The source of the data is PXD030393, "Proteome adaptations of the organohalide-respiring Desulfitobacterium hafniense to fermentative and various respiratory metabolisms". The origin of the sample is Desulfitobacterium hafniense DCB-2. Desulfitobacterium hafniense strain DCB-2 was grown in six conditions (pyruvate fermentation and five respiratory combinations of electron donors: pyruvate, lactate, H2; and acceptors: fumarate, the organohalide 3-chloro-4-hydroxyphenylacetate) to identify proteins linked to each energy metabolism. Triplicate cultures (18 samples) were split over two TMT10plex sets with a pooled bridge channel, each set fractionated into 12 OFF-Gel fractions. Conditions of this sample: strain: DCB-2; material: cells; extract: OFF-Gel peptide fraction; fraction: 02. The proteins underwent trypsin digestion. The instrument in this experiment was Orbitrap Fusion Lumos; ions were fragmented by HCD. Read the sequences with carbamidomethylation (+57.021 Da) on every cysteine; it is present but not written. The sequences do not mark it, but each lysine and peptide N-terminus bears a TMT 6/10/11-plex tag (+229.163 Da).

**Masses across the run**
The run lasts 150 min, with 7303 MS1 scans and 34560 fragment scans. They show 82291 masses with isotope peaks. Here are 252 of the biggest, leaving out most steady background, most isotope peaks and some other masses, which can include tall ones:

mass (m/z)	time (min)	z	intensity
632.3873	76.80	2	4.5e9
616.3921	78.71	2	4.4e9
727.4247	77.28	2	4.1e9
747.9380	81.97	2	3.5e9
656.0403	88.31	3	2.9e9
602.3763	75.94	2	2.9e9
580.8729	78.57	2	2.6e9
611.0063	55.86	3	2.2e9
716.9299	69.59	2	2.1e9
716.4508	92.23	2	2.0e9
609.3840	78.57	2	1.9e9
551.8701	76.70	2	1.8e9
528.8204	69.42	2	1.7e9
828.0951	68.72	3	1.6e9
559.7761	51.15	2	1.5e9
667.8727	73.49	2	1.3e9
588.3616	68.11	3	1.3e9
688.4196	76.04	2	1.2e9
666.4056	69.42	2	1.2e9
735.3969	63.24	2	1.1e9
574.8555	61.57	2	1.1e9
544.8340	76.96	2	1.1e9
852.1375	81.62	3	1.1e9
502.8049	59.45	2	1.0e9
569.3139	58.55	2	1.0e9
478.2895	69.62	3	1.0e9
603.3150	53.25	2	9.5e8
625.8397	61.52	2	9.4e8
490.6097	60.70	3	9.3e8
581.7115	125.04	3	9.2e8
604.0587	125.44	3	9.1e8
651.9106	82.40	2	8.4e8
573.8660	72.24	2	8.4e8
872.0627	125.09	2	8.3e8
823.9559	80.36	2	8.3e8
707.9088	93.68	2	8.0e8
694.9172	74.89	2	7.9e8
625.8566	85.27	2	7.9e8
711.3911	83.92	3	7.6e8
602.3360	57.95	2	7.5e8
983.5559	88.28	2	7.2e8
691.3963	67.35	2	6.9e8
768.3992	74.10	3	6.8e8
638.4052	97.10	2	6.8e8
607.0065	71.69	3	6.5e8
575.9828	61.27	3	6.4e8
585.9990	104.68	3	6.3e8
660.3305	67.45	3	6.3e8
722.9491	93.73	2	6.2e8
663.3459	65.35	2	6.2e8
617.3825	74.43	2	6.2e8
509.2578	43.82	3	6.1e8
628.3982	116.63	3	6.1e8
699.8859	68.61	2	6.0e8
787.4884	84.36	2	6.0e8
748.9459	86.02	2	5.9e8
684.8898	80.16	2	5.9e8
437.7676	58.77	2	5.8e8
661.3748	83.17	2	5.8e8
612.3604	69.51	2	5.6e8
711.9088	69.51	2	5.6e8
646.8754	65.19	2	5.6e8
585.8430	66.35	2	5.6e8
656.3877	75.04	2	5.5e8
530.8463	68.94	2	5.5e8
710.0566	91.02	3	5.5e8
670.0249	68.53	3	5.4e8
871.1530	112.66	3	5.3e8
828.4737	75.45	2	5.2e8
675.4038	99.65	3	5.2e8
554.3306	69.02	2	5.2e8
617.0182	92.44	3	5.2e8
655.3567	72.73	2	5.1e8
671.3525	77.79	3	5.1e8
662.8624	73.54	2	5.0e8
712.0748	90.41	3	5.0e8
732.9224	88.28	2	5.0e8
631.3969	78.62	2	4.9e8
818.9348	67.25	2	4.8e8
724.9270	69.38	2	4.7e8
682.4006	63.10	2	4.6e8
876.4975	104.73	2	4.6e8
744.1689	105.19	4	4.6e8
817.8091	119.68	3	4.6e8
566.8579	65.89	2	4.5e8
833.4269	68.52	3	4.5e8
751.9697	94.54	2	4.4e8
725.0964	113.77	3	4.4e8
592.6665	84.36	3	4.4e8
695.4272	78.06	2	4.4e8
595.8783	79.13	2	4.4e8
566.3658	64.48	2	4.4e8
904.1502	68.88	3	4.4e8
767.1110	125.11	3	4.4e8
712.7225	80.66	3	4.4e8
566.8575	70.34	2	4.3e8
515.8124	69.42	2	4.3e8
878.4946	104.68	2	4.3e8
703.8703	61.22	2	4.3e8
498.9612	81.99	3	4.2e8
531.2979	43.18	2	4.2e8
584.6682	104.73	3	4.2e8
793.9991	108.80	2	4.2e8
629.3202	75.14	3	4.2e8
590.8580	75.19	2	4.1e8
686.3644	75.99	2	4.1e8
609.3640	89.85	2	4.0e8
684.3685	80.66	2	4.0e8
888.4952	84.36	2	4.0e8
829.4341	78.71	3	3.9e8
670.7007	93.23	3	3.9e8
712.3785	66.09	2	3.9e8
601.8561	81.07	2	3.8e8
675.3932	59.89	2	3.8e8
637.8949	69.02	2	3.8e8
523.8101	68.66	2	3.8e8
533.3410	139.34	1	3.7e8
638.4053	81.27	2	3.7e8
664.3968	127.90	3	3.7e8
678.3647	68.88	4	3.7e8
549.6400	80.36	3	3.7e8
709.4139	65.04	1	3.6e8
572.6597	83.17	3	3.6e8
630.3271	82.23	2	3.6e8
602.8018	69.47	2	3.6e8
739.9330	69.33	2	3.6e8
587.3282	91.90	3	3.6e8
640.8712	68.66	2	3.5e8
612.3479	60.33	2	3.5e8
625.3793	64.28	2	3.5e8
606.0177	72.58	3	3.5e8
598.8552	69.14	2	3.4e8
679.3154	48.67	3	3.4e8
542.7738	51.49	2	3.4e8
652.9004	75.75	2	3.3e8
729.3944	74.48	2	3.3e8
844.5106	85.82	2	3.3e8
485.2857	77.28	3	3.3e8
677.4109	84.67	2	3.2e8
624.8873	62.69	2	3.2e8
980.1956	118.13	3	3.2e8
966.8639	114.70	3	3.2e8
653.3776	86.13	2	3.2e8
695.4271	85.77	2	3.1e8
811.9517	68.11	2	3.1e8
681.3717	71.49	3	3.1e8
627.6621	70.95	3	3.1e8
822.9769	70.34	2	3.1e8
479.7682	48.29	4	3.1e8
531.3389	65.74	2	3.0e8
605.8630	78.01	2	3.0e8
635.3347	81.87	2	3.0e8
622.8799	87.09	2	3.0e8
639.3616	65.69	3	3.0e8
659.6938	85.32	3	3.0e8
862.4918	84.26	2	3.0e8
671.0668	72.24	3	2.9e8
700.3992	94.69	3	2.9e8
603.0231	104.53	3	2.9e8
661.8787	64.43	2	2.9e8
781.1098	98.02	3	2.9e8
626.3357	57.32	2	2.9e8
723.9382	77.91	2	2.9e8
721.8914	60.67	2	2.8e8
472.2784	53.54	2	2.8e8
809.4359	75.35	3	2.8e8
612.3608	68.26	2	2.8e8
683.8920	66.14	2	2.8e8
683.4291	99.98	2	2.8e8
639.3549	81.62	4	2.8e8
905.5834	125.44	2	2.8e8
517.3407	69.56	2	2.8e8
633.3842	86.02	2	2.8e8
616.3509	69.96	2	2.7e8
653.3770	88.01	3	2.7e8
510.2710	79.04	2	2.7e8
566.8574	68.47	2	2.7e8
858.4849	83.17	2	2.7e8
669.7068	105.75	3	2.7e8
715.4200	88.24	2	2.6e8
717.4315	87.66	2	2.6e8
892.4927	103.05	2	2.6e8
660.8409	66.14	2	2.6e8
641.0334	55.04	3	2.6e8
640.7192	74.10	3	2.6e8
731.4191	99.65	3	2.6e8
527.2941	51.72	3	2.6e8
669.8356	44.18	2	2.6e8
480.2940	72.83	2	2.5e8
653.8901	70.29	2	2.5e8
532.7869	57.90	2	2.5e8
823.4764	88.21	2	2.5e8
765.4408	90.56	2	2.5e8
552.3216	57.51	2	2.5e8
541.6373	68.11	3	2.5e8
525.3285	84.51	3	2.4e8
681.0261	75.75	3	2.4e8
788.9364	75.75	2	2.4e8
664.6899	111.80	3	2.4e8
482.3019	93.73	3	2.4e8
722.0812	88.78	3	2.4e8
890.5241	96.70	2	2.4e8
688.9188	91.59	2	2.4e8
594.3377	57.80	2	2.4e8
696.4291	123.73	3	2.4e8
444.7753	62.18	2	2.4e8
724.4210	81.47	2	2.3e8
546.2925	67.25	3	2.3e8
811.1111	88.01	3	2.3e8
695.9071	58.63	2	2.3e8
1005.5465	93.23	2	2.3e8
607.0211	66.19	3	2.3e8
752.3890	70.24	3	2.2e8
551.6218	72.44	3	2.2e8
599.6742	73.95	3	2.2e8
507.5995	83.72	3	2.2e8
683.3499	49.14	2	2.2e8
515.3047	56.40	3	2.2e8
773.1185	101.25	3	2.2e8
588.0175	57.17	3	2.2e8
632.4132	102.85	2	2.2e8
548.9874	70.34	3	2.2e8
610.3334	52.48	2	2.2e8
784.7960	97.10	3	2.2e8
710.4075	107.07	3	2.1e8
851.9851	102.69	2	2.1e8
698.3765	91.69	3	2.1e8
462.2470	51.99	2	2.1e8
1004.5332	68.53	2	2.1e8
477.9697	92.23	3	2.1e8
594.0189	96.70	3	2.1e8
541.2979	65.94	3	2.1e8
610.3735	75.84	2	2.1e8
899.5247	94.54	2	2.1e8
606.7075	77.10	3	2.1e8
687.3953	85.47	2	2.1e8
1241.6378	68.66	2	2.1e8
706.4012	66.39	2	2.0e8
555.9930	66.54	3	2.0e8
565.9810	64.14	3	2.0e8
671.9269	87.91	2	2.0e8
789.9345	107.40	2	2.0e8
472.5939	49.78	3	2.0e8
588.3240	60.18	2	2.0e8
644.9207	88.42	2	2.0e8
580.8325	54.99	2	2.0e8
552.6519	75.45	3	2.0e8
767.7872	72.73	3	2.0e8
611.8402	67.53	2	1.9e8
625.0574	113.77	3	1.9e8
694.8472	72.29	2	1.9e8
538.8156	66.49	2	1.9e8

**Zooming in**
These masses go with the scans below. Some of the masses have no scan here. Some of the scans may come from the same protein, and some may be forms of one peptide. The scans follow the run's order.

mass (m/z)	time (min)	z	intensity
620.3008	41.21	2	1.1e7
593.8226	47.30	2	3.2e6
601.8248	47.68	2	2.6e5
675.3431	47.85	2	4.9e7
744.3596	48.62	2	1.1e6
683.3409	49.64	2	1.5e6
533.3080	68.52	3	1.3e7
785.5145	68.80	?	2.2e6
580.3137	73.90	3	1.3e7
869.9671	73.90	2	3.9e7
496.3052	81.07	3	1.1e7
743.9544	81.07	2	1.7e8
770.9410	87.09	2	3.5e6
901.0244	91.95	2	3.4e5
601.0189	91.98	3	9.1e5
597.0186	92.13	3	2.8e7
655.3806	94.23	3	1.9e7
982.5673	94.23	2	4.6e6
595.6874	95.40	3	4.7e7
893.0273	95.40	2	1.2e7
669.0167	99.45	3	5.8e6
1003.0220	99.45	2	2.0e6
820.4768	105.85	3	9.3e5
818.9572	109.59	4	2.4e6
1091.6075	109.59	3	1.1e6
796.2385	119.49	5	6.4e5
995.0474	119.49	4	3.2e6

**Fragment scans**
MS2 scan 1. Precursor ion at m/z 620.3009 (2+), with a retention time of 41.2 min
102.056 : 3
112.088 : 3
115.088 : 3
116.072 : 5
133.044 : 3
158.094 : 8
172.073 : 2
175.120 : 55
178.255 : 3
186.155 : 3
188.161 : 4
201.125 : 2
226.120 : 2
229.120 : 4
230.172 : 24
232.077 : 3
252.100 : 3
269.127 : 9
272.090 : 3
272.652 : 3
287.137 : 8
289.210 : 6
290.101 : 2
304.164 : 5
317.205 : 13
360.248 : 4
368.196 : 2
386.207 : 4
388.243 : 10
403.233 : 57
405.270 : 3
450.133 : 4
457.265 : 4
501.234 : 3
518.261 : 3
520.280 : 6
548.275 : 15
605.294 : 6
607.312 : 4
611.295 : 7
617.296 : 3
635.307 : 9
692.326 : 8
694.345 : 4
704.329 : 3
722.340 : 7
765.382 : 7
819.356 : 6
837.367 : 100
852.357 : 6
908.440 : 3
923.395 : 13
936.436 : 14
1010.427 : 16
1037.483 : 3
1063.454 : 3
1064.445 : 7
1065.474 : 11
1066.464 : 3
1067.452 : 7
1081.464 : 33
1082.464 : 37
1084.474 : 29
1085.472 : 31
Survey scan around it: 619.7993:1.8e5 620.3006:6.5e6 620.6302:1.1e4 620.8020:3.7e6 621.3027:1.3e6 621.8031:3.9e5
Annotated peaks:
  175.120 y1
  304.164 y2
  403.233 y3
  518.261 y4
  605.294 y5
  692.326 y6
  852.357 y7
  923.395 y8
  317.205 b1
  388.243 b2
  548.275 b3
  635.307 b4
  722.340 b5
  837.367 b6
  936.436 b7
  1065.474 b8
  158.094 y1-NH3
  287.137 y2-NH3
  386.207 y3-NH3
  501.234 y4-NH3
  617.296 b4-H2O
  704.329 b5-H2O
  819.356 b6-H2O
  289.210 a1
  360.248 a2
  520.280 a3
  607.312 a4
  694.345 a5
  908.440 a7
  1037.483 a8
  611.295 p-H2O^2
  201.125 internal-VE-CO
  229.120 internal-VE
  232.077 internal-AC
  272.090 internal-SSD-H2O
  290.101 internal-SSD
  450.133 internal-CSSD
  102.056 imm. E
  112.088 imm. R-NH3
  133.044 imm. C(cam)
  230.172 cleaved tag
Candidates, best first:
1. SACSSDVER, 99%
Source protein: Glutamate-1-semialdehyde 2,1-aminomutase (hemL, B8G2L6)

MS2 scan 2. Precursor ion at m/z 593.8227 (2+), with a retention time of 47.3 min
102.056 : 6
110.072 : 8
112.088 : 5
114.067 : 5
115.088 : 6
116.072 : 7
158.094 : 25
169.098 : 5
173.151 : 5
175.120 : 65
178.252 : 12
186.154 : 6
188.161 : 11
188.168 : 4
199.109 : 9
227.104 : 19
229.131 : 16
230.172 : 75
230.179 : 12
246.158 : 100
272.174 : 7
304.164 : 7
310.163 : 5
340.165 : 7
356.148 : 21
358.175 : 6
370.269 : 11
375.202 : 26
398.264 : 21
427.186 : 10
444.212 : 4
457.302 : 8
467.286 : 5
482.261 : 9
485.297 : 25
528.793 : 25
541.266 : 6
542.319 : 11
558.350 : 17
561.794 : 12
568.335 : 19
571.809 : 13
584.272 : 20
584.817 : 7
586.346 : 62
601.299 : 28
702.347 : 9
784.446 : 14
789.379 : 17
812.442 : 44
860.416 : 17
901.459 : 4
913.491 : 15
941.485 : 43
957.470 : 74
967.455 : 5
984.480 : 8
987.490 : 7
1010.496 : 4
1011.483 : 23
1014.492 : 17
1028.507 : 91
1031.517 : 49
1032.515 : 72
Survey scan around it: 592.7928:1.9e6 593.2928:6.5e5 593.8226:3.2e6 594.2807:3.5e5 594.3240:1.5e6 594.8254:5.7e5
Annotated peaks:
  175.120 y1
  246.158 y2
  375.202 y3
  601.299 y5
  702.347 y6
  789.379 y7
  860.416 y8
  398.264 b2
  485.297 b3
  586.346 b4
  812.442 b6
  941.485 b7
  158.094 y1-NH3
  229.131 y2-NH3
  358.175 y3-NH3
  584.272 y5-NH3
  467.286 b3-H2O
  568.335 b4-H2O
  370.269 a2
  457.302 a3
  558.350 a4
  784.446 a6
  913.491 a7
  584.817 p-H2O^2
  199.109 internal-TP
  227.104 internal-PE
  356.148 internal-PEE
  427.186 internal-PEEA
  102.056 imm. E
  112.088 imm. R-NH3
  230.172 cleaved tag
Candidates, best first:
1. PASTPEEAR, 99%
Source protein: Succinate--CoA ligase (ADP-forming) (Dhaf_3089, B8G051)

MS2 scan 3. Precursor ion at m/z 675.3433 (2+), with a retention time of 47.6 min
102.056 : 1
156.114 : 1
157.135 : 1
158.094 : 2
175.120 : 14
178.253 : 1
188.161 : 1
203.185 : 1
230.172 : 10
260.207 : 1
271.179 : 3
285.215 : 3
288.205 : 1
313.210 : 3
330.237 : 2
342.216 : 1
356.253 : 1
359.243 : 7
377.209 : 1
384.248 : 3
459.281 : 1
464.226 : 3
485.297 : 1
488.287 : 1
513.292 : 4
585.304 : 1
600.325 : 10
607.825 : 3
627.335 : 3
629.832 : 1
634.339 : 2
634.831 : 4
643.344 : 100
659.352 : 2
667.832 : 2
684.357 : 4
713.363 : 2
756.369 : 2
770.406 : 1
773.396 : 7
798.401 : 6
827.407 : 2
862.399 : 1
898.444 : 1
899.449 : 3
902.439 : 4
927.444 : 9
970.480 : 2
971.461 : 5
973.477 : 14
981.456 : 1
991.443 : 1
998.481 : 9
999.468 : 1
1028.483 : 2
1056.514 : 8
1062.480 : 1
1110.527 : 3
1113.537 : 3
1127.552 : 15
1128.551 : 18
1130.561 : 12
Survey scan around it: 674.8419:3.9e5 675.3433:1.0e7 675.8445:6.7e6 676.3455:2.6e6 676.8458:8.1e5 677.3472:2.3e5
Annotated peaks:
  175.120 y1
  288.205 y2
  359.243 y3
  488.287 y4
  659.352 y6
  773.396 y7
  902.439 y8
  973.477 y9
  377.209 b1
  862.399 b6
  991.443 b7
  1062.480 b8
  158.094 y1-NH3
  271.179 y2-NH3
  342.216 y3-NH3
  585.304 y5-NH3
  756.369 y7-NH3
  384.248 b2-CH4SO
  513.292 b3-CH4SO
  627.335 b4-CH4SO
  684.357 b5-CH4SO
  798.401 b6-CH4SO
  927.444 b7-CH4SO
  998.481 b8-CH4SO
  643.344 p-CH4SO^2
  102.056 imm. E
  230.172 cleaved tag
Candidates, best first:
1. M[Oxidation]AENGNEALR, 99%
Source protein: Stage 0 sporulation protein A homolog (Dhaf_4841, B8FZ84)

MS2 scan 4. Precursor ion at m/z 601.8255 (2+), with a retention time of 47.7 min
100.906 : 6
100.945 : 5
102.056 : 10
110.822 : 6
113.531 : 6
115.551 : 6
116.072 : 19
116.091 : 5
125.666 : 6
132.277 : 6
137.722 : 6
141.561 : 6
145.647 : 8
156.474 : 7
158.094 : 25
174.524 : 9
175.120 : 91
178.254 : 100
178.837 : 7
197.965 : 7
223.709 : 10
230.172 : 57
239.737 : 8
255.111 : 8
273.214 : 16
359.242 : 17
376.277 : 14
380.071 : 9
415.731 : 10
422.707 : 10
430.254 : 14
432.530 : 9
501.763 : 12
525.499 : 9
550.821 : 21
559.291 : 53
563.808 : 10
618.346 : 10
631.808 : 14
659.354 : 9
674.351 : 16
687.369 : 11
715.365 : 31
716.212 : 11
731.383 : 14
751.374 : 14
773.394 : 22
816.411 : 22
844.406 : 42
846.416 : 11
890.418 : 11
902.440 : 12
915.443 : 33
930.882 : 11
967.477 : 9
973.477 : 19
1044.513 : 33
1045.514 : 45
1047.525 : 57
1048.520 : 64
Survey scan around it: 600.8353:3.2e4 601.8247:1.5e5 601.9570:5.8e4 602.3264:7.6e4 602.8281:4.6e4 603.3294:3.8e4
Against scan 3, this peptide measures about 147.04 Da lighter. Recurring here: that scan's y1, y3, y6, y7 and y8. Shifted by that mass: scan 3's b6 to 715.365 (b5 here), b7 to 844.406 (b6 here), b8 to 915.443 (b7 here).
Annotated peaks:
  175.120 y1
  359.242 y3
  659.354 y6
  773.394 y7
  902.440 y8
  430.254 b2
  715.365 b5
  844.406 b6
  915.443 b7
  158.094 y1-NH3
  273.214 a1
  687.369 a5
  816.411 a6
  102.056 imm. E
  230.172 cleaved tag
Candidates, best first:
1. AENGNEALR, 99%
Source protein: Stage 0 sporulation protein A homolog (Dhaf_4841, B8FZ84)

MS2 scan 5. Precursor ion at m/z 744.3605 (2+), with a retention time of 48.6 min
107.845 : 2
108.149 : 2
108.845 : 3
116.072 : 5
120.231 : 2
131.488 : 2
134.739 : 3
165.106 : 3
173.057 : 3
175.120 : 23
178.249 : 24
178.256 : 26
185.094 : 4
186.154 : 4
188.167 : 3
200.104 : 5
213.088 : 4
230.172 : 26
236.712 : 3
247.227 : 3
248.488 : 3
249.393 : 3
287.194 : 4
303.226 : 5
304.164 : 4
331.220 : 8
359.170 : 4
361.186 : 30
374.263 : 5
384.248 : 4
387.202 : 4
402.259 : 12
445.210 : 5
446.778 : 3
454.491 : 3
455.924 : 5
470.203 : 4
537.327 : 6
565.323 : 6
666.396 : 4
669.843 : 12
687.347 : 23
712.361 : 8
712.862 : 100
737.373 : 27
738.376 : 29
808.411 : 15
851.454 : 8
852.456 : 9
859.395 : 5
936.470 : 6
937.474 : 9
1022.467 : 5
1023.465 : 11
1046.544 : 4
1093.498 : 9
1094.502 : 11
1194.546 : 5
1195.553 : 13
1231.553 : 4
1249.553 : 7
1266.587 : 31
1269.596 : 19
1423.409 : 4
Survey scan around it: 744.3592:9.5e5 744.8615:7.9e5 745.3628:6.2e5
Annotated peaks:
  175.120 y1
  304.164 y2
  331.220 b1
  402.259 b2
  565.323 b3
  737.373 b5
  808.411 b6
  936.470 b7
  387.202 y3-CH4SO
  687.347 y6-CH4SO
  859.395 y8-CH4SO
  1022.467 y9-CH4SO
  1093.498 y10-CH4SO
  384.248 b2-H2O
  303.226 a1
  374.263 a2
  537.327 a3
  712.361 p-CH4SO^2
  230.172 cleaved tag
  1094.502 y10-CH4SO M+1
Candidates, best first:
1. TAYGDAQTM[Oxidation]ER, 99%
Source protein: Stage 0 sporulation protein A homolog (Dhaf_4841, B8FZ84)

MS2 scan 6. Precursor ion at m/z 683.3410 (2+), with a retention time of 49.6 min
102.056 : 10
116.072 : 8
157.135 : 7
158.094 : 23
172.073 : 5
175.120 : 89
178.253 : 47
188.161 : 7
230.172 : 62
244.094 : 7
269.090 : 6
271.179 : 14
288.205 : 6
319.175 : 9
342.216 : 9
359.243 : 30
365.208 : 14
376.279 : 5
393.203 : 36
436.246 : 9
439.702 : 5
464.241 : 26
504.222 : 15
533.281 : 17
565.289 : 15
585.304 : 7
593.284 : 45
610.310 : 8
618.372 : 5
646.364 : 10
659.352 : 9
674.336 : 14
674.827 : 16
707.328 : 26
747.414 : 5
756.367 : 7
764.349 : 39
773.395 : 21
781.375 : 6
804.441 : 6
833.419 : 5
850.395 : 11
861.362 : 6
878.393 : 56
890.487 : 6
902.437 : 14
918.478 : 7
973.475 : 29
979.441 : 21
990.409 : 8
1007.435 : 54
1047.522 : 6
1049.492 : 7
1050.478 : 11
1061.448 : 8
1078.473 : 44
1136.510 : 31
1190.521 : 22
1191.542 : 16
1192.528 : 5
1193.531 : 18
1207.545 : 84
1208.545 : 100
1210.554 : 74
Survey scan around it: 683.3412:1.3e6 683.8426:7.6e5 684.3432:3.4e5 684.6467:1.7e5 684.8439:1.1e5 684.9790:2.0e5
Compared with scan 3, this peptide measures about 16.00 Da heavier. Shared peaks include that scan's y1, y2, y3, y6, y7, y8 and y9. Moved by the same mass: scan 3's b1 to 393.203, b6 to 878.393, b7 to 1007.435, b8 to 1078.473.
Annotated peaks:
  175.120 y1
  288.205 y2
  359.243 y3
  659.352 y6
  773.395 y7
  902.437 y8
  973.475 y9
  393.203 b1
  464.241 b2
  593.284 b3
  707.328 b4
  764.349 b5
  878.393 b6
  1007.435 b7
  1078.473 b8
  158.094 y1-NH3
  271.179 y2-NH3
  342.216 y3-NH3
  585.304 y5-NH3
  756.367 y7-NH3
  861.362 b6-NH3
  990.409 b7-NH3
  1061.448 b8-NH3
  365.208 a1
  436.246 a2
  565.289 a3
  850.395 a6
  979.441 a7
  1050.478 a8
  674.336 p-H2O^2
  674.827 p-NH3^2
  172.073 internal-NG
  244.094 internal-EN
  102.056 imm. E
  230.172 cleaved tag
Candidates, best first:
1. M[Dioxidation]AENGNEALR, 90%
Source protein: Stage 0 sporulation protein A homolog (Dhaf_4841, B8FZ84)

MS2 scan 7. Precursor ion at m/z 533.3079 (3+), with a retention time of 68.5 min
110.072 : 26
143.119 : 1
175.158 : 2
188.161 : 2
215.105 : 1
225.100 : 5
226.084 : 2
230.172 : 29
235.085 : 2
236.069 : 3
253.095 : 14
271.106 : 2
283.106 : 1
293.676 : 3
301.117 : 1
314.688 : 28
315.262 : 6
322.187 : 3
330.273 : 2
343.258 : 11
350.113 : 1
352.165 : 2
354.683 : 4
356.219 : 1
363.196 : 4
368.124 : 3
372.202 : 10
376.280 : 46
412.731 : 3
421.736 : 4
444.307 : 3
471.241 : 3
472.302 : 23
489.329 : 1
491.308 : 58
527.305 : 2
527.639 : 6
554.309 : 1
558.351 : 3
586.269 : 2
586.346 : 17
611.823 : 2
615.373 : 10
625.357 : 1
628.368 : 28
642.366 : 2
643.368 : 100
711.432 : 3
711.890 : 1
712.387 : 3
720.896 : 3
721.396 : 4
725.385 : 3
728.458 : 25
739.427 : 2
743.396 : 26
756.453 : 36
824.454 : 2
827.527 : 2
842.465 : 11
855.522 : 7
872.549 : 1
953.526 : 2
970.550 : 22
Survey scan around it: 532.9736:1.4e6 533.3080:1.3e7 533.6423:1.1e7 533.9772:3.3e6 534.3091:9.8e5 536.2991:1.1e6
Annotated peaks:
  376.280 y1
  491.308 y2
  628.368 y3
  314.688 y3^2
  743.396 y4
  372.202 y4^2
  842.465 y5
  421.736 y5^2
  343.258 b1
  472.302 b2
  586.346 b3
  643.368 b4
  756.453 b5
  855.522 b6
  970.550 b7
  554.309 b8^2
  611.823 b9^2
  725.385 y4-H2O
  363.196 y4-H2O^2
  824.454 y5-H2O
  412.731 y5-H2O^2
  625.357 b4-H2O
  739.427 b5-NH3
  953.526 b7-NH3
  315.262 a1
  444.307 a2
  558.351 a3
  615.373 a4
  728.458 a5
  827.527 a6
  527.305 p-H2O^3
  215.105 internal-VD
  225.100 internal-DH-CO
  253.095 internal-DH
  283.106 internal-ENG-H2O
  301.117 internal-ENG
  352.165 internal-VDH
  368.124 internal-DHD
  110.072 imm. H
  230.172 cleaved tag
Candidates, best first:
1. LENGIVDHDK, 99%
Source protein: 4Fe-4S ferredoxin iron-sulfur binding domain protein (Dhaf_3906, B8FSD3)

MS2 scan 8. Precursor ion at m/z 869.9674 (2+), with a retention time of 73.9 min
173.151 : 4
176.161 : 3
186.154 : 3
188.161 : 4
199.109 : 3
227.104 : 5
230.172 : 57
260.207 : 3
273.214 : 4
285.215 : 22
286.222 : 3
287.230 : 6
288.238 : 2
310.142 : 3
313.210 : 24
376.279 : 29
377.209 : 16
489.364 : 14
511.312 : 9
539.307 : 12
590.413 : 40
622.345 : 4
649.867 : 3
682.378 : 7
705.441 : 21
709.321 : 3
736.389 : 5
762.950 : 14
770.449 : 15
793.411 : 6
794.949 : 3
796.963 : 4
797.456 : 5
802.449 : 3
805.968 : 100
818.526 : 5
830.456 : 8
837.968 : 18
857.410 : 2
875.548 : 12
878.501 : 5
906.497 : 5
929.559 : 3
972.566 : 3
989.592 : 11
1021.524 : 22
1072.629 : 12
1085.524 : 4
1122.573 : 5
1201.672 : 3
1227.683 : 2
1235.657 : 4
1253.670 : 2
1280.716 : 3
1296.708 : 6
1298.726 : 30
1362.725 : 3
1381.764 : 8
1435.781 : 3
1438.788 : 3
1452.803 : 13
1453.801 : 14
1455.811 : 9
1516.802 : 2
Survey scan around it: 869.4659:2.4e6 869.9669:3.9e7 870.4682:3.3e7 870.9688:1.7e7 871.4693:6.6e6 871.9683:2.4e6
Annotated peaks:
  376.279 y1
  489.364 y2
  590.413 y3
  705.441 y4
  818.526 y5
  875.548 y6
  989.592 y7
  1362.725 y10
  377.209 b1
  972.566 y7-NH3
  1072.629 y8-CH4SO
  1201.672 y9-CH4SO
  1298.726 y10-CH4SO
  539.307 b3-CH4SO
  857.410 b6-CH4SO
  1085.524 b8-CH4SO
  837.968 p-CH4SO^2
  230.172 cleaved tag
Candidates, best first:
1. M[Oxidation]PEM[Oxidation]NGIDTLK, 99%
Source protein: Stage 0 sporulation protein A homolog (Dhaf_4841, B8FZ84)

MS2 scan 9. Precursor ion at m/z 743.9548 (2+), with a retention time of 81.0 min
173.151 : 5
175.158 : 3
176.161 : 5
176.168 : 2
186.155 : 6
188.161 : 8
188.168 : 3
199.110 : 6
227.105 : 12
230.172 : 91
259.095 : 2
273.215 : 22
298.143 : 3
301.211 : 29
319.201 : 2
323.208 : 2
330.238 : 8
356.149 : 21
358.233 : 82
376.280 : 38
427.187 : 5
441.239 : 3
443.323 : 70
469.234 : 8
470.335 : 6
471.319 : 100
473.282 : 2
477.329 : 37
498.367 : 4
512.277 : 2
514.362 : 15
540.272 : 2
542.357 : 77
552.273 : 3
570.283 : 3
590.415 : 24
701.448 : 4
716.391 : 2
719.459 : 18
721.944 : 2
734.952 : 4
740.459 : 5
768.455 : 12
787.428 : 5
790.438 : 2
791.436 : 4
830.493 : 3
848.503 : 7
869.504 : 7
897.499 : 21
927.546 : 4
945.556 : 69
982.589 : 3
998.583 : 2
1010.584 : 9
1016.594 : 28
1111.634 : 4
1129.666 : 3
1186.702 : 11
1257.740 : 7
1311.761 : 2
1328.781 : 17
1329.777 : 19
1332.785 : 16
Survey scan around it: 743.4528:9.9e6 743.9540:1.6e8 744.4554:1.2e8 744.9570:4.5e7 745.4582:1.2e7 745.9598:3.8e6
Annotated peaks:
  376.280 y1
  477.329 y2
  590.415 y3
  719.459 y4
  848.503 y5
  945.556 y6
  473.282 y6^2
  1016.594 y7
  1186.702 y9
  301.211 b1
  358.233 b2
  471.319 b3
  542.357 b4
  768.455 b6
  897.499 b7
  1010.584 b8
  1111.634 b9
  701.448 y4-H2O
  830.493 y5-H2O
  927.546 y6-H2O
  998.583 y7-H2O
  273.215 a1
  330.238 a2
  443.323 a3
  514.362 a4
  740.459 a6
  869.504 a7
  982.589 a8
  734.952 p-H2O^2
  199.110 internal-PE-CO
  227.105 internal-PE
  259.095 internal-EE
  298.143 internal-APE
  356.149 internal-PEE
  427.187 internal-APEE
  469.234 internal-PEEL
  570.283 internal-PEELT
  230.172 cleaved tag
Candidates, best first:
1. AGIAPEELTK, 99%
Source protein: Succinate--CoA ligase (ADP-forming) (Dhaf_3089, B8G051)

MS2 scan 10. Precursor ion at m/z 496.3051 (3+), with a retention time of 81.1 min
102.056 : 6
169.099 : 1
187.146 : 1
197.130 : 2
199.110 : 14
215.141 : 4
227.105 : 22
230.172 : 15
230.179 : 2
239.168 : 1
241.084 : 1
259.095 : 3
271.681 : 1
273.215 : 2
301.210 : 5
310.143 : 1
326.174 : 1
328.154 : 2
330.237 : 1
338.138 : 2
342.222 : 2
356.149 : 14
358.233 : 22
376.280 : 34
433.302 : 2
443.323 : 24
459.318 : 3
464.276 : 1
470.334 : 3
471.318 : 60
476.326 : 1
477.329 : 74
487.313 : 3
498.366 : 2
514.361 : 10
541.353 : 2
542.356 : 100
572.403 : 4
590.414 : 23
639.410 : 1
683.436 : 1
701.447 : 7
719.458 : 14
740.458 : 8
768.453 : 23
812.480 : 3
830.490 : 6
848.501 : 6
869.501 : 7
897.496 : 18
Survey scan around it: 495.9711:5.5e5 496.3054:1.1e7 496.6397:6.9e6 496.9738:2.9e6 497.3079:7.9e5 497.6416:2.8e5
Same neutral mass as scan 9, at another charge and at about the same time. Recurring here: scan 9's b4, b6, b7, y1, y2, y3, y4 and y5.
Annotated peaks:
  376.280 y1
  477.329 y2
  239.168 y2^2
  590.414 y3
  719.458 y4
  848.501 y5
  301.210 b1
  358.233 b2
  471.318 b3
  542.356 b4
  639.410 b5
  768.453 b6
  897.496 b7
  459.318 y2-H2O
  572.403 y3-H2O
  701.447 y4-H2O
  830.490 y5-H2O
  464.276 y6-H2O^2
  273.215 a1
  330.237 a2
  443.323 a3
  514.361 a4
  740.458 a6
  869.501 a7
  169.099 internal-AP
  187.146 internal-LT-CO
  197.130 internal-LT-H2O
  199.110 internal-PE-CO
  215.141 internal-LT
  227.105 internal-PE
  241.084 internal-EE-H2O
  259.095 internal-EE
  338.138 internal-PEE-H2O
  356.149 internal-PEE
  102.056 imm. E
  230.172 cleaved tag
Candidates, best first:
1. AGIAPEELTK, 99%
Source protein: Succinate--CoA ligase (ADP-forming) (Dhaf_3089, B8G051)

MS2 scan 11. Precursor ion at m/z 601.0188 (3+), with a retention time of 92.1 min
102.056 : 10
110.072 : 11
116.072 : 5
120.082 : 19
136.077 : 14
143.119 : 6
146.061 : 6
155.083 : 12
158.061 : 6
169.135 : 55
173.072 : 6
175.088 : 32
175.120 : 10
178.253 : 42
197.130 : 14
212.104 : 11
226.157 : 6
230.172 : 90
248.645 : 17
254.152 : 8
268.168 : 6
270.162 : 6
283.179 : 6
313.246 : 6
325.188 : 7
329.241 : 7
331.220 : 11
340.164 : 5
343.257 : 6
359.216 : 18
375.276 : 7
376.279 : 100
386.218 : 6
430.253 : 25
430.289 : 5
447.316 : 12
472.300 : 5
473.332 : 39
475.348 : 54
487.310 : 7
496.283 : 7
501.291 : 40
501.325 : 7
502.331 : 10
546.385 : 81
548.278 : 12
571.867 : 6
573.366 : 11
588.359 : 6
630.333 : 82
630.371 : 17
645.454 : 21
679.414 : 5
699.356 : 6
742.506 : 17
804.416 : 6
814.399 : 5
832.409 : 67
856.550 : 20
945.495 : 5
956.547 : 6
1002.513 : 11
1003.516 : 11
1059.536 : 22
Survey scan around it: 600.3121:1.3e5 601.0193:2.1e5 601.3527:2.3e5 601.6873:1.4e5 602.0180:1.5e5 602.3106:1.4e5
Annotated peaks:
  376.279 y1
  475.348 y2
  546.385 y3
  645.454 y4
  742.506 y5
  856.550 y7
  359.216 b1
  430.253 b2
  501.291 b3
  630.333 b4
  832.409 b5
  945.495 b6
  1002.513 b7
  1059.536 b8
  814.399 b5-H2O
  331.220 a1
  804.416 a5
  155.083 internal-GP
  169.135 internal-PV-CO
  197.130 internal-PV
  212.104 internal-GGP
  254.152 internal-GPV
  268.168 internal-PVA
  325.188 internal-IGGP
  102.056 imm. E
  230.172 cleaved tag
  1003.516 b7 M+1
Candidates, best first:
1. EAAEW[Oxidation]IGGPVAVK, 90%
Source protein: Succinate--CoA ligase (ADP-forming) (Dhaf_3089, B8G051)

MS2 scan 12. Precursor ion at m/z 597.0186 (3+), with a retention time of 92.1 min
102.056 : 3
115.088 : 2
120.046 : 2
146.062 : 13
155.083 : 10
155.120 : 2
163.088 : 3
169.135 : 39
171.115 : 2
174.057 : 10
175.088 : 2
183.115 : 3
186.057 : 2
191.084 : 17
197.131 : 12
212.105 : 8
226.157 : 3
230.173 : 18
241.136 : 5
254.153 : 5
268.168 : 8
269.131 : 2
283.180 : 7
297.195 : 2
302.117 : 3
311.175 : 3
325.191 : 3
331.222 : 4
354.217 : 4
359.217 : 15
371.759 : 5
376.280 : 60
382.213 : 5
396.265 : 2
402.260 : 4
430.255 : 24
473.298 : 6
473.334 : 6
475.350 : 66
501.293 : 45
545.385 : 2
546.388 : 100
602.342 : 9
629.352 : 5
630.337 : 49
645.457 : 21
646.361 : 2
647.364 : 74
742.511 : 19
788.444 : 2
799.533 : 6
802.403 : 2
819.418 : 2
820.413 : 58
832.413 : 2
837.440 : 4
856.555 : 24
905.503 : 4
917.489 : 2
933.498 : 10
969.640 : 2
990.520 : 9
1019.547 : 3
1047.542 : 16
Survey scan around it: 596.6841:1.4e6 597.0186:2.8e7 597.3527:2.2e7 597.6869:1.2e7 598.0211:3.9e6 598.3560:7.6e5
Relative to scan 11, the neutral mass is about 12.00 Da lighter. The peaks in common include that scan's b3, b4, y1, y2, y3, y4, y5 and y7. Moved by the same mass: that scan's b5 to 820.413, b6 to 933.498, b7 to 990.520, b8 to 1047.542.
Annotated peaks:
  376.280 y1
  475.350 y2
  546.388 y3
  645.457 y4
  742.511 y5
  371.759 y5^2
  799.533 y6
  856.555 y7
  969.640 y8
  359.217 b1
  430.255 b2
  501.293 b3
  630.337 b4
  820.413 b5
  933.498 b6
  990.520 b7
  1047.542 b8
  802.403 b5-H2O
  331.222 a1
  402.260 a2
  473.298 a3
  602.342 a4
  905.503 a6
  1019.547 a8
  155.083 internal-GP
  169.135 internal-PV-CO
  171.115 internal-IG
  197.131 internal-PV
  212.105 internal-GGP
  254.153 internal-GPV
  268.168 internal-PVA
  311.175 internal-GGPV
  325.191 internal-IGGP
  102.056 imm. E
  230.173 cleaved tag
Candidates, best first:
1. EAAEW[Trp->Kynurenin]IGGPVAVK, 90%
Source protein: Succinate--CoA ligase (ADP-forming) (Dhaf_3089, B8G051)

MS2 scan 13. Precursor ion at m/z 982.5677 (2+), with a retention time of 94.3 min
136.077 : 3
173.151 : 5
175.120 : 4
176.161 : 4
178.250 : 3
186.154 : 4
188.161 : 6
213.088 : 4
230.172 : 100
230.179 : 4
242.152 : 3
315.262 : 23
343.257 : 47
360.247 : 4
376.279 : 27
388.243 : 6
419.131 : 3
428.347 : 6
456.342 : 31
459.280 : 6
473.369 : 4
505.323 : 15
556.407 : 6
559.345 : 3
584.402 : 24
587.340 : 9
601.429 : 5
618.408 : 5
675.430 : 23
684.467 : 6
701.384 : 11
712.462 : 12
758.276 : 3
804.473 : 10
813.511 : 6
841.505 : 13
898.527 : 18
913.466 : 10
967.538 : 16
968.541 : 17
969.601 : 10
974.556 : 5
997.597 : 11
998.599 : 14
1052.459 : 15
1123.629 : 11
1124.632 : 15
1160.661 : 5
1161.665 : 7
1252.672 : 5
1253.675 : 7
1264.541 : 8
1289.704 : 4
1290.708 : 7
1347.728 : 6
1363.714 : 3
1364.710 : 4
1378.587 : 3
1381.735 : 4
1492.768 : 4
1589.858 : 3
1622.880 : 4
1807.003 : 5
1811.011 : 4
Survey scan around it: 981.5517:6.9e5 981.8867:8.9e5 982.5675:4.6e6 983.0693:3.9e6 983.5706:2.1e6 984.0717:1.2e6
Annotated peaks:
  376.279 y1
  505.323 y2
  618.408 y3
  675.430 y4
  804.473 y5
  967.538 y6
  1123.629 y8
  1252.672 y9
  343.257 b1
  456.342 b2
  584.402 b3
  712.462 b4
  841.505 b5
  898.527 b6
  997.597 b7
  1160.661 b8
  1289.704 b9
  1363.714 y10-NH3
  315.262 a1
  428.347 a2
  556.407 a3
  684.467 a4
  813.511 a5
  969.601 a7
  242.152 internal-LQ
  136.077 imm. Y
  230.172 cleaved tag
  968.541 y6 M+1
  998.599 b7 M+1
  1124.632 y8 M+1
  1161.665 b8 M+1
  1364.710 y10-NH3 M+1
Candidates, best first:
1. LLQQEGVYEGLEK, 99%
Source protein: Glutamate-1-semialdehyde 2,1-aminomutase (hemL, B8G2L6)

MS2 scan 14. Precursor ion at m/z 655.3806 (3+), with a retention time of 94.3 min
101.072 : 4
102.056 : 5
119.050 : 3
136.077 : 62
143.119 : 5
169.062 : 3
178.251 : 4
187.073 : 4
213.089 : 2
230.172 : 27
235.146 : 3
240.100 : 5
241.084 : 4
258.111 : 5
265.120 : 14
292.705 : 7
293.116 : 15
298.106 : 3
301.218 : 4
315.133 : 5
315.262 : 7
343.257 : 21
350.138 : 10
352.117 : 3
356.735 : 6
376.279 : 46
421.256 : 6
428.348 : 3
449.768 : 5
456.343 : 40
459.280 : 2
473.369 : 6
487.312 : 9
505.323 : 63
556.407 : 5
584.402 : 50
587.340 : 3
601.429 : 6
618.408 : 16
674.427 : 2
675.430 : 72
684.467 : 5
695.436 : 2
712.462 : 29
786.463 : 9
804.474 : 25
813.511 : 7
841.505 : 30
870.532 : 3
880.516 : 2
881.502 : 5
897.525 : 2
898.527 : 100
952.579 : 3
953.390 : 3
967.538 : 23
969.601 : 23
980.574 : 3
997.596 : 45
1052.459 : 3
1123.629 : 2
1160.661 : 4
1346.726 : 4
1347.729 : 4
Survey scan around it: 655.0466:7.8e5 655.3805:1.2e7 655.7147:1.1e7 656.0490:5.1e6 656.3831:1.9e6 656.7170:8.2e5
Same neutral mass as scan 13, at another charge and at about the same time. Shared peaks include that scan's b8, y1, y2, y3, y4, y5, y6 and y8.
Annotated peaks:
  376.279 y1
  505.323 y2
  618.408 y3
  675.430 y4
  804.474 y5
  967.538 y6
  1123.629 y8
  343.257 b1
  456.343 b2
  584.402 b3
  712.462 b4
  841.505 b5
  898.527 b6
  997.596 b7
  1160.661 b8
  1346.726 b10
  487.312 y2-H2O
  786.463 y5-H2O
  695.436 b4-NH3
  880.516 b6-H2O
  881.502 b6-NH3
  980.574 b7-NH3
  315.262 a1
  428.348 a2
  556.407 a3
  684.467 a4
  813.511 a5
  870.532 a6
  969.601 a7
  169.062 internal-EG-H2O
  187.073 internal-EG
  240.100 internal-QE-H2O
  258.111 internal-QE
  265.120 internal-YE-CO
  293.116 internal-YE
  315.133 internal-QEG
  350.138 internal-YEG
  101.072 imm. Q
  102.056 imm. E
  136.077 imm. Y
  230.172 cleaved tag
  1347.729 b10 M+1
Candidates, best first:
1. LLQQEGVYEGLEK, 99%
Source protein: Glutamate-1-semialdehyde 2,1-aminomutase (hemL, B8G2L6)

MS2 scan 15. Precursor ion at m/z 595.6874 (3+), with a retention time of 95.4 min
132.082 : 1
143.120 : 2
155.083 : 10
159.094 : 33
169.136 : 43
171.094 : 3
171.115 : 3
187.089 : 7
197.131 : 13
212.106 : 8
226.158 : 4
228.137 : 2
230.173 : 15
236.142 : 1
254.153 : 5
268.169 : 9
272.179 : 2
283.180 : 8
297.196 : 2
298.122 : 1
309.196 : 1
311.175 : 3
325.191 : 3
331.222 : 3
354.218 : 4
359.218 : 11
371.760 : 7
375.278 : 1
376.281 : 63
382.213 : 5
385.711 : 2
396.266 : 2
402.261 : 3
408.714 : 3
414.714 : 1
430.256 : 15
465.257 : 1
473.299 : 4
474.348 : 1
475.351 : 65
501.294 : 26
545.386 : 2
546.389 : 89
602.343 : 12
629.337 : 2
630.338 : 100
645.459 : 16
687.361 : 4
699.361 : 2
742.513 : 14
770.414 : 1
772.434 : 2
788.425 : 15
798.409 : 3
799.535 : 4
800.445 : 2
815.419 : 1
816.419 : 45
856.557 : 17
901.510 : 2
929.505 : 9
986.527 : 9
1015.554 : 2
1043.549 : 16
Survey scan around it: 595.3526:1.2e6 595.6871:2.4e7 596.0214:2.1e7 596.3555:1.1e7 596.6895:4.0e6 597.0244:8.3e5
Against scan 12, the neutral mass is about 3.99 Da lighter. Recurring here: scan 12's y1, y2, y3, y4, y5, y5^2, y6 and y7. Moved by the same mass: scan 12's b5 to 816.419, b6 to 929.505, b7 to 986.527, b8 to 1043.549.
Annotated peaks:
  376.281 y1
  475.351 y2
  546.389 y3
  645.459 y4
  742.513 y5
  371.760 y5^2
  799.535 y6
  856.557 y7
  359.218 b1
  430.256 b2
  501.294 b3
  630.338 b4
  816.419 b5
  929.505 b6
  986.527 b7
  1043.549 b8
  798.409 b5-H2O
  331.222 a1
  402.261 a2
  473.299 a3
  602.343 a4
  788.425 a5
  901.510 a6
  1015.554 a8
  143.120 internal-IG-CO
  155.083 internal-GP
  169.136 internal-PV-CO
  171.115 internal-IG
  197.131 internal-PV
  212.106 internal-GGP
  228.137 internal-IGG
  254.153 internal-GPV
  268.169 internal-PVA
  311.175 internal-GGPV
  325.191 internal-IGGP
  159.094 imm. W
  230.173 cleaved tag
Candidates, best first:
1. EAAEWIGGPVAVK, 99%
Source protein: Succinate--CoA ligase (ADP-forming) (Dhaf_3089, B8G051)

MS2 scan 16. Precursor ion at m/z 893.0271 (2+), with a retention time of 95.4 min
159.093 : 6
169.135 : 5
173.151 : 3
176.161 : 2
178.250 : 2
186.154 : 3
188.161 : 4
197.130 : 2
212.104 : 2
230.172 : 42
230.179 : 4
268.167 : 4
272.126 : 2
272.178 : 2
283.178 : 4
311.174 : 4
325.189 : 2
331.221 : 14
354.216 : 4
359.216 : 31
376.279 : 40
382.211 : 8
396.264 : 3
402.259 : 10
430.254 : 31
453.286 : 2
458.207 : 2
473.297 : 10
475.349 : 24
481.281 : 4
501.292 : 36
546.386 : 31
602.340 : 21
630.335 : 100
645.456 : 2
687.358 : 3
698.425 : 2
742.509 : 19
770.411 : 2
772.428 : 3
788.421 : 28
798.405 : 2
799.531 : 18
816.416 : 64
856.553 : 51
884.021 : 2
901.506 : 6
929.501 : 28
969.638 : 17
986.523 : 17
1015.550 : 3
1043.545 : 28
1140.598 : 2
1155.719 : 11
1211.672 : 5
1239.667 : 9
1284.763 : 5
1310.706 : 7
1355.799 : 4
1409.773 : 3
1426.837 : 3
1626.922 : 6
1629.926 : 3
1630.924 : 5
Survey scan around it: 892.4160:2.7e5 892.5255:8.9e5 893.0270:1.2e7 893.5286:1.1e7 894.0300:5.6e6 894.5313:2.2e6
Same neutral mass as scan 15, at another charge and at about the same time. The peaks in common include that scan's b8, y1, y2, y3, y4, y5, y6 and y7.
Annotated peaks:
  376.279 y1
  475.349 y2
  546.386 y3
  645.456 y4
  742.509 y5
  799.531 y6
  856.553 y7
  969.638 y8
  1155.719 y9
  1284.763 y10
  1355.799 y11
  1426.837 y12
  359.216 b1
  430.254 b2
  501.292 b3
  630.335 b4
  816.416 b5
  929.501 b6
  986.523 b7
  1043.545 b8
  1140.598 b9
  1239.667 b10
  1310.706 b11
  1409.773 b12
  798.405 b5-H2O
  331.221 a1
  402.259 a2
  473.297 a3
  602.340 a4
  788.421 a5
  901.506 a6
  1015.550 a8
  1211.672 a10
  884.021 p-H2O^2
  169.135 internal-PV-CO
  197.130 internal-PV
  212.104 internal-GGP
  268.167 internal-PVA
  272.126 internal-AAE
  311.174 internal-GGPV
  325.189 internal-IGGP
  458.207 internal-AAEW
  159.093 imm. W
  230.172 cleaved tag
Candidates, best first:
1. EAAEWIGGPVAVK, 99%
Source protein: Succinate--CoA ligase (ADP-forming) (Dhaf_3089, B8G051)

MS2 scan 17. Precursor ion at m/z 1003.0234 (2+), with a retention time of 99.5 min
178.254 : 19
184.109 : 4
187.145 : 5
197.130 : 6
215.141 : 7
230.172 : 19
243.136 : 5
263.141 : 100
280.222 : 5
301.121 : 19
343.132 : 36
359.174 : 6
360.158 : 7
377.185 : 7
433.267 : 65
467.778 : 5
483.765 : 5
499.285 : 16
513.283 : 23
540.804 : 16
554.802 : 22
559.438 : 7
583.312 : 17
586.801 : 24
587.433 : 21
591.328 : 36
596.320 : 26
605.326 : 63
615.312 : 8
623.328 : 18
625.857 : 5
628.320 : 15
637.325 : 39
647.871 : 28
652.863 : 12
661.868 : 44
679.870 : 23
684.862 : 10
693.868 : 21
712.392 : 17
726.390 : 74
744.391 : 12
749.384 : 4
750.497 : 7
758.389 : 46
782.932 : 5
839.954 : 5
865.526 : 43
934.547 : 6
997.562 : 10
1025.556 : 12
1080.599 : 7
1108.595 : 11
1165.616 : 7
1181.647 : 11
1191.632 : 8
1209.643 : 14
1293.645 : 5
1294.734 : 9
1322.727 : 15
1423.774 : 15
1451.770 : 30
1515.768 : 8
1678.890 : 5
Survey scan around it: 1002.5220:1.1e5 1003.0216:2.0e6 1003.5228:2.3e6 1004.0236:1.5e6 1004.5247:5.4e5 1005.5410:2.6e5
Annotated peaks:
  263.141 y2
  377.185 y3
  587.433 b1
  750.497 b2
  865.526 b3
  1025.556 b4
  637.325 b6^2
  693.868 b7^2
  1515.768 b8
  758.389 b8^2
  359.174 y3-H2O
  360.158 y3-NH3
  1108.595 b5-CH4SO
  1209.643 b6-CH4SO
  628.320 b6-H2O^2
  1322.727 b7-CH4SO
  684.862 b7-H2O^2
  1451.770 b8-CH4SO
  749.384 b8-H2O^2
  1678.890 b10-CH4SO
  559.438 a1
  997.562 a4
  230.172 cleaved tag
Candidates, best first:
1. KYDCM[Oxidation]TLEINPF, 99%
Source protein: Succinate--CoA ligase (ADP-forming) (Dhaf_3089, B8G051)

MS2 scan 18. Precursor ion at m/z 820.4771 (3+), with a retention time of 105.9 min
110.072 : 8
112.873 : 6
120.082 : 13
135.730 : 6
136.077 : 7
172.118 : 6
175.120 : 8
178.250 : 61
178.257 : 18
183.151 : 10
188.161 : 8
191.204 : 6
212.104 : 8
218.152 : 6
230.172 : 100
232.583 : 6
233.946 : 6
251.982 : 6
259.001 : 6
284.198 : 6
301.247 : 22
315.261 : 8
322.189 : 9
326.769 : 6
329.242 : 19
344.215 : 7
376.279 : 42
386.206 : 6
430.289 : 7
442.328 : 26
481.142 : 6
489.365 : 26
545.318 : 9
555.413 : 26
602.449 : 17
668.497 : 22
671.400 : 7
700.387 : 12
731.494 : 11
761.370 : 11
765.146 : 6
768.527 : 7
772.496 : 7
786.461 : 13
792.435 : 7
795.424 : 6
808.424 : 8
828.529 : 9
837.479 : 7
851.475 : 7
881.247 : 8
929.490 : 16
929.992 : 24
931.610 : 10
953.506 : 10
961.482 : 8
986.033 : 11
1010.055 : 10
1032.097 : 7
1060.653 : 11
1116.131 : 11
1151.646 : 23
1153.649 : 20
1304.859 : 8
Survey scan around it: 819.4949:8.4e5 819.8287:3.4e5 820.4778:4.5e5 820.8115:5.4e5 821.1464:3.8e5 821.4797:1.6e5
Annotated peaks:
  376.279 y1
  489.365 y2
  602.449 y3
  731.494 y4
  931.610 y6
  1060.653 y7
  329.242 b1
  442.328 b2
  555.413 b3
  668.497 b4
  828.529 b5
  700.387 b10^2
  808.424 b12^2
  929.490 b14^2
  986.033 b15^2
  301.247 a1
  230.172 cleaved tag
  929.992 b14^2 M+1
Candidates, best first:
1. VLLLCGNREDESLEILK, 99%
Source protein: Succinate--CoA ligase (ADP-forming) (Dhaf_3089, B8G051)

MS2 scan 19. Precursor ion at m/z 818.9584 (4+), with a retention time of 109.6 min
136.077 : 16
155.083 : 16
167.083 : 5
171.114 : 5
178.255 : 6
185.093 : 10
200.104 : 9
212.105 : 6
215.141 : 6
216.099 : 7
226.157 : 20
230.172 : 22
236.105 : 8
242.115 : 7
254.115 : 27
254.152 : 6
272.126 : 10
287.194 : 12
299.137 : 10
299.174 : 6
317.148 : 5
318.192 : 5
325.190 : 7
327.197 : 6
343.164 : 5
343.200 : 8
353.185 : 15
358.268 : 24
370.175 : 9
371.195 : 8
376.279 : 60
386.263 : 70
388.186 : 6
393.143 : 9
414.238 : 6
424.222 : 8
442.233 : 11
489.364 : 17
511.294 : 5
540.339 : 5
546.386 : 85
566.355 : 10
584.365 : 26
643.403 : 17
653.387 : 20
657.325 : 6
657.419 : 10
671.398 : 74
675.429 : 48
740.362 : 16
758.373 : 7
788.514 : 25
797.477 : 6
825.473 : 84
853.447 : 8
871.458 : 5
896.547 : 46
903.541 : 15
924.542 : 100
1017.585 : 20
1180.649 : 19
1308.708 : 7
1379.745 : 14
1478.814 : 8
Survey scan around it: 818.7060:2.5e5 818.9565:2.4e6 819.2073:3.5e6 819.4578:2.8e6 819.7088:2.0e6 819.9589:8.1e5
Annotated peaks:
  376.279 y1
  489.364 y2
  546.386 y3
  675.429 y4
  788.514 y5
  903.541 y6
  1017.585 y7
  1180.649 y8
  1308.708 y9
  1379.745 y10
  1478.814 y11
  287.194 b1
  386.263 b2
  584.365 b4
  671.398 b5
  825.473 b7
  924.542 b8
  657.419 y4-H2O
  566.355 b4-H2O
  653.387 b5-H2O
  358.268 a2
  643.403 a5
  797.477 a7
  896.547 a8
  155.083 internal-PG
  167.083 internal-SP-H2O
  171.114 internal-VA
  185.093 internal-SP
  200.104 internal-AQ
  215.141 internal-TI
  216.099 internal-SQ
  242.115 internal-SPG
  254.115 internal-PSS-H2O
  254.152 internal-PGV
  272.126 internal-PSS
  299.137 internal-SQT-H2O
  299.174 internal-VAQ
  317.148 internal-SQT
  325.190 internal-QTI-H2O
  343.164 internal-NDL
  343.200 internal-QTI
  371.195 internal-VPSS
  388.186 internal-ASQT
  393.143 internal-YND
  442.233 internal-PSSVA
  136.077 imm. Y
  230.172 cleaved tag
Candidates, best first:
1. GVPTSPGVPSSVASQTIVAQYNDLEGLK, 99%
Source protein: Glutamate-1-semialdehyde 2,1-aminomutase (hemL, B8G2L6)

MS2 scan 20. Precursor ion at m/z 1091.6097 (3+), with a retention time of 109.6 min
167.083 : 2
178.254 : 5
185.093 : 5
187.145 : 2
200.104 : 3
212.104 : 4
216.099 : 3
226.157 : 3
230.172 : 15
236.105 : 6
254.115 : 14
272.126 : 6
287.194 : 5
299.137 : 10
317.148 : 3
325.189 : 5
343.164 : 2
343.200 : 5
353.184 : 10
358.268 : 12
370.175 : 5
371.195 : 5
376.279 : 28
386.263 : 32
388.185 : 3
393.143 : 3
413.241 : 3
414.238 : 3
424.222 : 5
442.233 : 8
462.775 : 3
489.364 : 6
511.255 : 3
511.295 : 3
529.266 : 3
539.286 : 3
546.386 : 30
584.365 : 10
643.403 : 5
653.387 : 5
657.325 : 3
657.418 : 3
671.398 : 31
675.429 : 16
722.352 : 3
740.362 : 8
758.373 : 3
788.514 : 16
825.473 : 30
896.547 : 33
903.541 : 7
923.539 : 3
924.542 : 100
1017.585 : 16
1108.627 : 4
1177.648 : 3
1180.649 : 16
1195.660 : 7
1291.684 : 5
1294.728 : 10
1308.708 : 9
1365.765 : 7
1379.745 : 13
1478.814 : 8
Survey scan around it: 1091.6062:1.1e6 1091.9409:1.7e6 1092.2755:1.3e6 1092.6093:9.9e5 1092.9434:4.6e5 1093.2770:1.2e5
Same neutral mass as scan 19, at another charge and at about the same time. Shared peaks include scan 19's y4, y5, y6, y7, y8, y9, y10 and y11.
Annotated peaks:
  376.279 y1
  489.364 y2
  546.386 y3
  675.429 y4
  788.514 y5
  903.541 y6
  1017.585 y7
  1180.649 y8
  1308.708 y9
  1379.745 y10
  1478.814 y11
  287.194 b1
  386.263 b2
  584.365 b4
  671.398 b5
  825.473 b7
  924.542 b8
  1108.627 b10
  1195.660 b11
  1294.728 b12
  1365.765 b13
  657.418 y4-H2O
  1291.684 y9-NH3
  653.387 b5-H2O
  1177.648 b11-H2O
  358.268 a2
  643.403 a5
  896.547 a8
  167.083 internal-SP-H2O
  185.093 internal-SP
  200.104 internal-AQ
  216.099 internal-SQ
  254.115 internal-PSS-H2O
  272.126 internal-PSS
  299.137 internal-SQT-H2O
  317.148 internal-SQT
  325.189 internal-QTI-H2O
  343.164 internal-NDL
  343.200 internal-QTI
  371.195 internal-VPSS
  388.185 internal-ASQT
  393.143 internal-YND
  413.241 internal-LEGL
  442.233 internal-PSSVA
  529.266 internal-PSSVAS
  539.286 internal-PTSPGV
  230.172 cleaved tag
Candidates, best first:
1. GVPTSPGVPSSVASQTIVAQYNDLEGLK, 99%
Source protein: Glutamate-1-semialdehyde 2,1-aminomutase (hemL, B8G2L6)

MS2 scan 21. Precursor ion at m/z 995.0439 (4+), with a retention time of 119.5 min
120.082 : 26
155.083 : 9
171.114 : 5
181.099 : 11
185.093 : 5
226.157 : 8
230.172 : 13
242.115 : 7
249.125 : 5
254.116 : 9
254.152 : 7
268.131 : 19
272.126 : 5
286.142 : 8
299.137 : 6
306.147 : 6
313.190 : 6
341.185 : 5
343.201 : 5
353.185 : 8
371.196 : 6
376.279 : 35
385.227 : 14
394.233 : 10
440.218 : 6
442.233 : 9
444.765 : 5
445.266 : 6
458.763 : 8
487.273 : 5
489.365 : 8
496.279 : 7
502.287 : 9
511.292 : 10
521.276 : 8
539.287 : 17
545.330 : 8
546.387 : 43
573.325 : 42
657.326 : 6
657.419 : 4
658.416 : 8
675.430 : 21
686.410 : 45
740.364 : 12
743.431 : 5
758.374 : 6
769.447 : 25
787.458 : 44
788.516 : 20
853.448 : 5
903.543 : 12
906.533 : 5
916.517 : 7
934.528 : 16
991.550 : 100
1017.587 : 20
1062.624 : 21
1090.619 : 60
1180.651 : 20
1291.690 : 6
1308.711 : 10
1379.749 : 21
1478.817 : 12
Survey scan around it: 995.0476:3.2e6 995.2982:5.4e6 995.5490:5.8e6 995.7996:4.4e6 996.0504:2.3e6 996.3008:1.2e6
Against scan 20, the neutral mass is about 704.34 Da heavier. Shared peaks include scan 20's y4, y5, y6, y7, y8, y9, y10 and y11. Moved by the same mass: that scan's b1 to 991.550 (b9 here), b2 to 1090.619 (b10 here).
Annotated peaks:
  376.279 y1
  489.365 y2
  546.387 y3
  675.430 y4
  788.516 y5
  903.543 y6
  1017.587 y7
  1180.651 y8
  1308.711 y9
  1379.749 y10
  1478.817 y11
  445.266 b3
  502.287 b4
  573.325 b5
  686.410 b6
  787.458 b7
  934.528 b8
  991.550 b9
  1090.619 b10
  657.419 y4-H2O
  1291.690 y9-NH3
  769.447 b7-H2O
  916.517 b8-H2O
  545.330 a5
  658.416 a6
  906.533 a8
  1062.624 a10
  155.083 internal-PG
  171.114 internal-VA
  185.093 internal-SP
  242.115 internal-SPG
  249.125 internal-TF
  254.116 internal-PSS-H2O
  254.152 internal-GVP
  268.131 internal-PTS-H2O
  272.126 internal-PSS
  286.142 internal-PTS
  306.147 internal-TFG
  341.185 internal-SPGV
  343.201 internal-QTI
  371.196 internal-VPSS
  440.218 internal-PTSPG
  442.233 internal-PSSVA
  539.287 internal-PTSPGV
  120.082 imm. F
  230.172 cleaved tag
Candidates, best first:
1. AGSGALTFGVPTSPGVPSSVASQTIVAQYNDLEGLK, 99%
Source protein: Glutamate-1-semialdehyde 2,1-aminomutase (hemL, B8G2L6)

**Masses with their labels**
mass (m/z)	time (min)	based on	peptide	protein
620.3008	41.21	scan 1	SACSSDVER	hemL
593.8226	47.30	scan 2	PASTPEEAR	Succinate--CoA ligase (ADP-forming) (B8G051)
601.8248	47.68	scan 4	AENGNEALR	Stage 0 sporulation protein A homolog (B8FZ84)
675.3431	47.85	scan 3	M[Oxidation]AENGNEALR	Stage 0 sporulation protein A homolog (B8FZ84)
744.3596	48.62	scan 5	TAYGDAQTM[Oxidation]ER	Stage 0 sporulation protein A homolog (B8FZ84)
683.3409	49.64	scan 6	M[Dioxidation]AENGNEALR	Stage 0 sporulation protein A homolog (B8FZ84)
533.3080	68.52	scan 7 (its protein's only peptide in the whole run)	LENGIVDHDK	4Fe-4S ferredoxin iron-sulfur binding domain protein (B8FSD3) (rests on one peptide)
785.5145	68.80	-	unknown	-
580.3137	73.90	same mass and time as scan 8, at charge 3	M[Oxidation]PEM[Oxidation]NGIDTLK	Stage 0 sporulation protein A homolog (B8FZ84)
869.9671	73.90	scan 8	M[Oxidation]PEM[Oxidation]NGIDTLK	Stage 0 sporulation protein A homolog (B8FZ84)
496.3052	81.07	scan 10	AGIAPEELTK	Succinate--CoA ligase (ADP-forming) (B8G051)
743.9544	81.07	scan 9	AGIAPEELTK	Succinate--CoA ligase (ADP-forming) (B8G051)
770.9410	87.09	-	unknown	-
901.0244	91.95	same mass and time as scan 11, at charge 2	EAAEW[Oxidation]IGGPVAVK	Succinate--CoA ligase (ADP-forming) (B8G051)
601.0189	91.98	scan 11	EAAEW[Oxidation]IGGPVAVK	Succinate--CoA ligase (ADP-forming) (B8G051)
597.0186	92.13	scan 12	EAAEW[Trp->Kynurenin]IGGPVAVK	Succinate--CoA ligase (ADP-forming) (B8G051)
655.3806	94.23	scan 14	LLQQEGVYEGLEK	hemL
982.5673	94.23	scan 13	LLQQEGVYEGLEK	hemL
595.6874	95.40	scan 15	EAAEWIGGPVAVK	Succinate--CoA ligase (ADP-forming) (B8G051)
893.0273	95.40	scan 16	EAAEWIGGPVAVK	Succinate--CoA ligase (ADP-forming) (B8G051)
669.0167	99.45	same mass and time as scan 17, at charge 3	KYDCM[Oxidation]TLEINPF	Succinate--CoA ligase (ADP-forming) (B8G051)
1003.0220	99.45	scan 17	KYDCM[Oxidation]TLEINPF	Succinate--CoA ligase (ADP-forming) (B8G051)
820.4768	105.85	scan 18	VLLLCGNREDESLEILK	Succinate--CoA ligase (ADP-forming) (B8G051)
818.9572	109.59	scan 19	GVPTSPGVPSSVASQTIVAQYNDLEGLK	hemL
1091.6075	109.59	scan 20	GVPTSPGVPSSVASQTIVAQYNDLEGLK	hemL
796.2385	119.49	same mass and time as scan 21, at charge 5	AGSGALTFGVPTSPGVPSSVASQTIVAQYNDLEGLK	hemL
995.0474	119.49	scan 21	AGSGALTFGVPTSPGVPSSVASQTIVAQYNDLEGLK	hemL

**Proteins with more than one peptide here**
- Scans 1, 13, 14, 19, 20 and 21: 4 peptides of Glutamate-1-semialdehyde 2,1-aminomutase (hemL, B8G2L6). These scans cover residues 157-192, 318-330 and 373-381 of its 430 residues.
- Scans 2, 9, 10, 11, 12, 15, 16, 17 and 18: 5 peptides of Succinate--CoA ligase (ADP-forming) (Dhaf_3089, B8G051). These scans cover residues 25-46, 159-168, 182-193 and 359-375 of its 425 residues.
- Scans 3, 4, 5, 6 and 8: 4 peptides of Stage 0 sporulation protein A homolog (Dhaf_4841, B8FZ84). These scans cover residues 30-39, 55-65 and 80-90 of its 118 residues.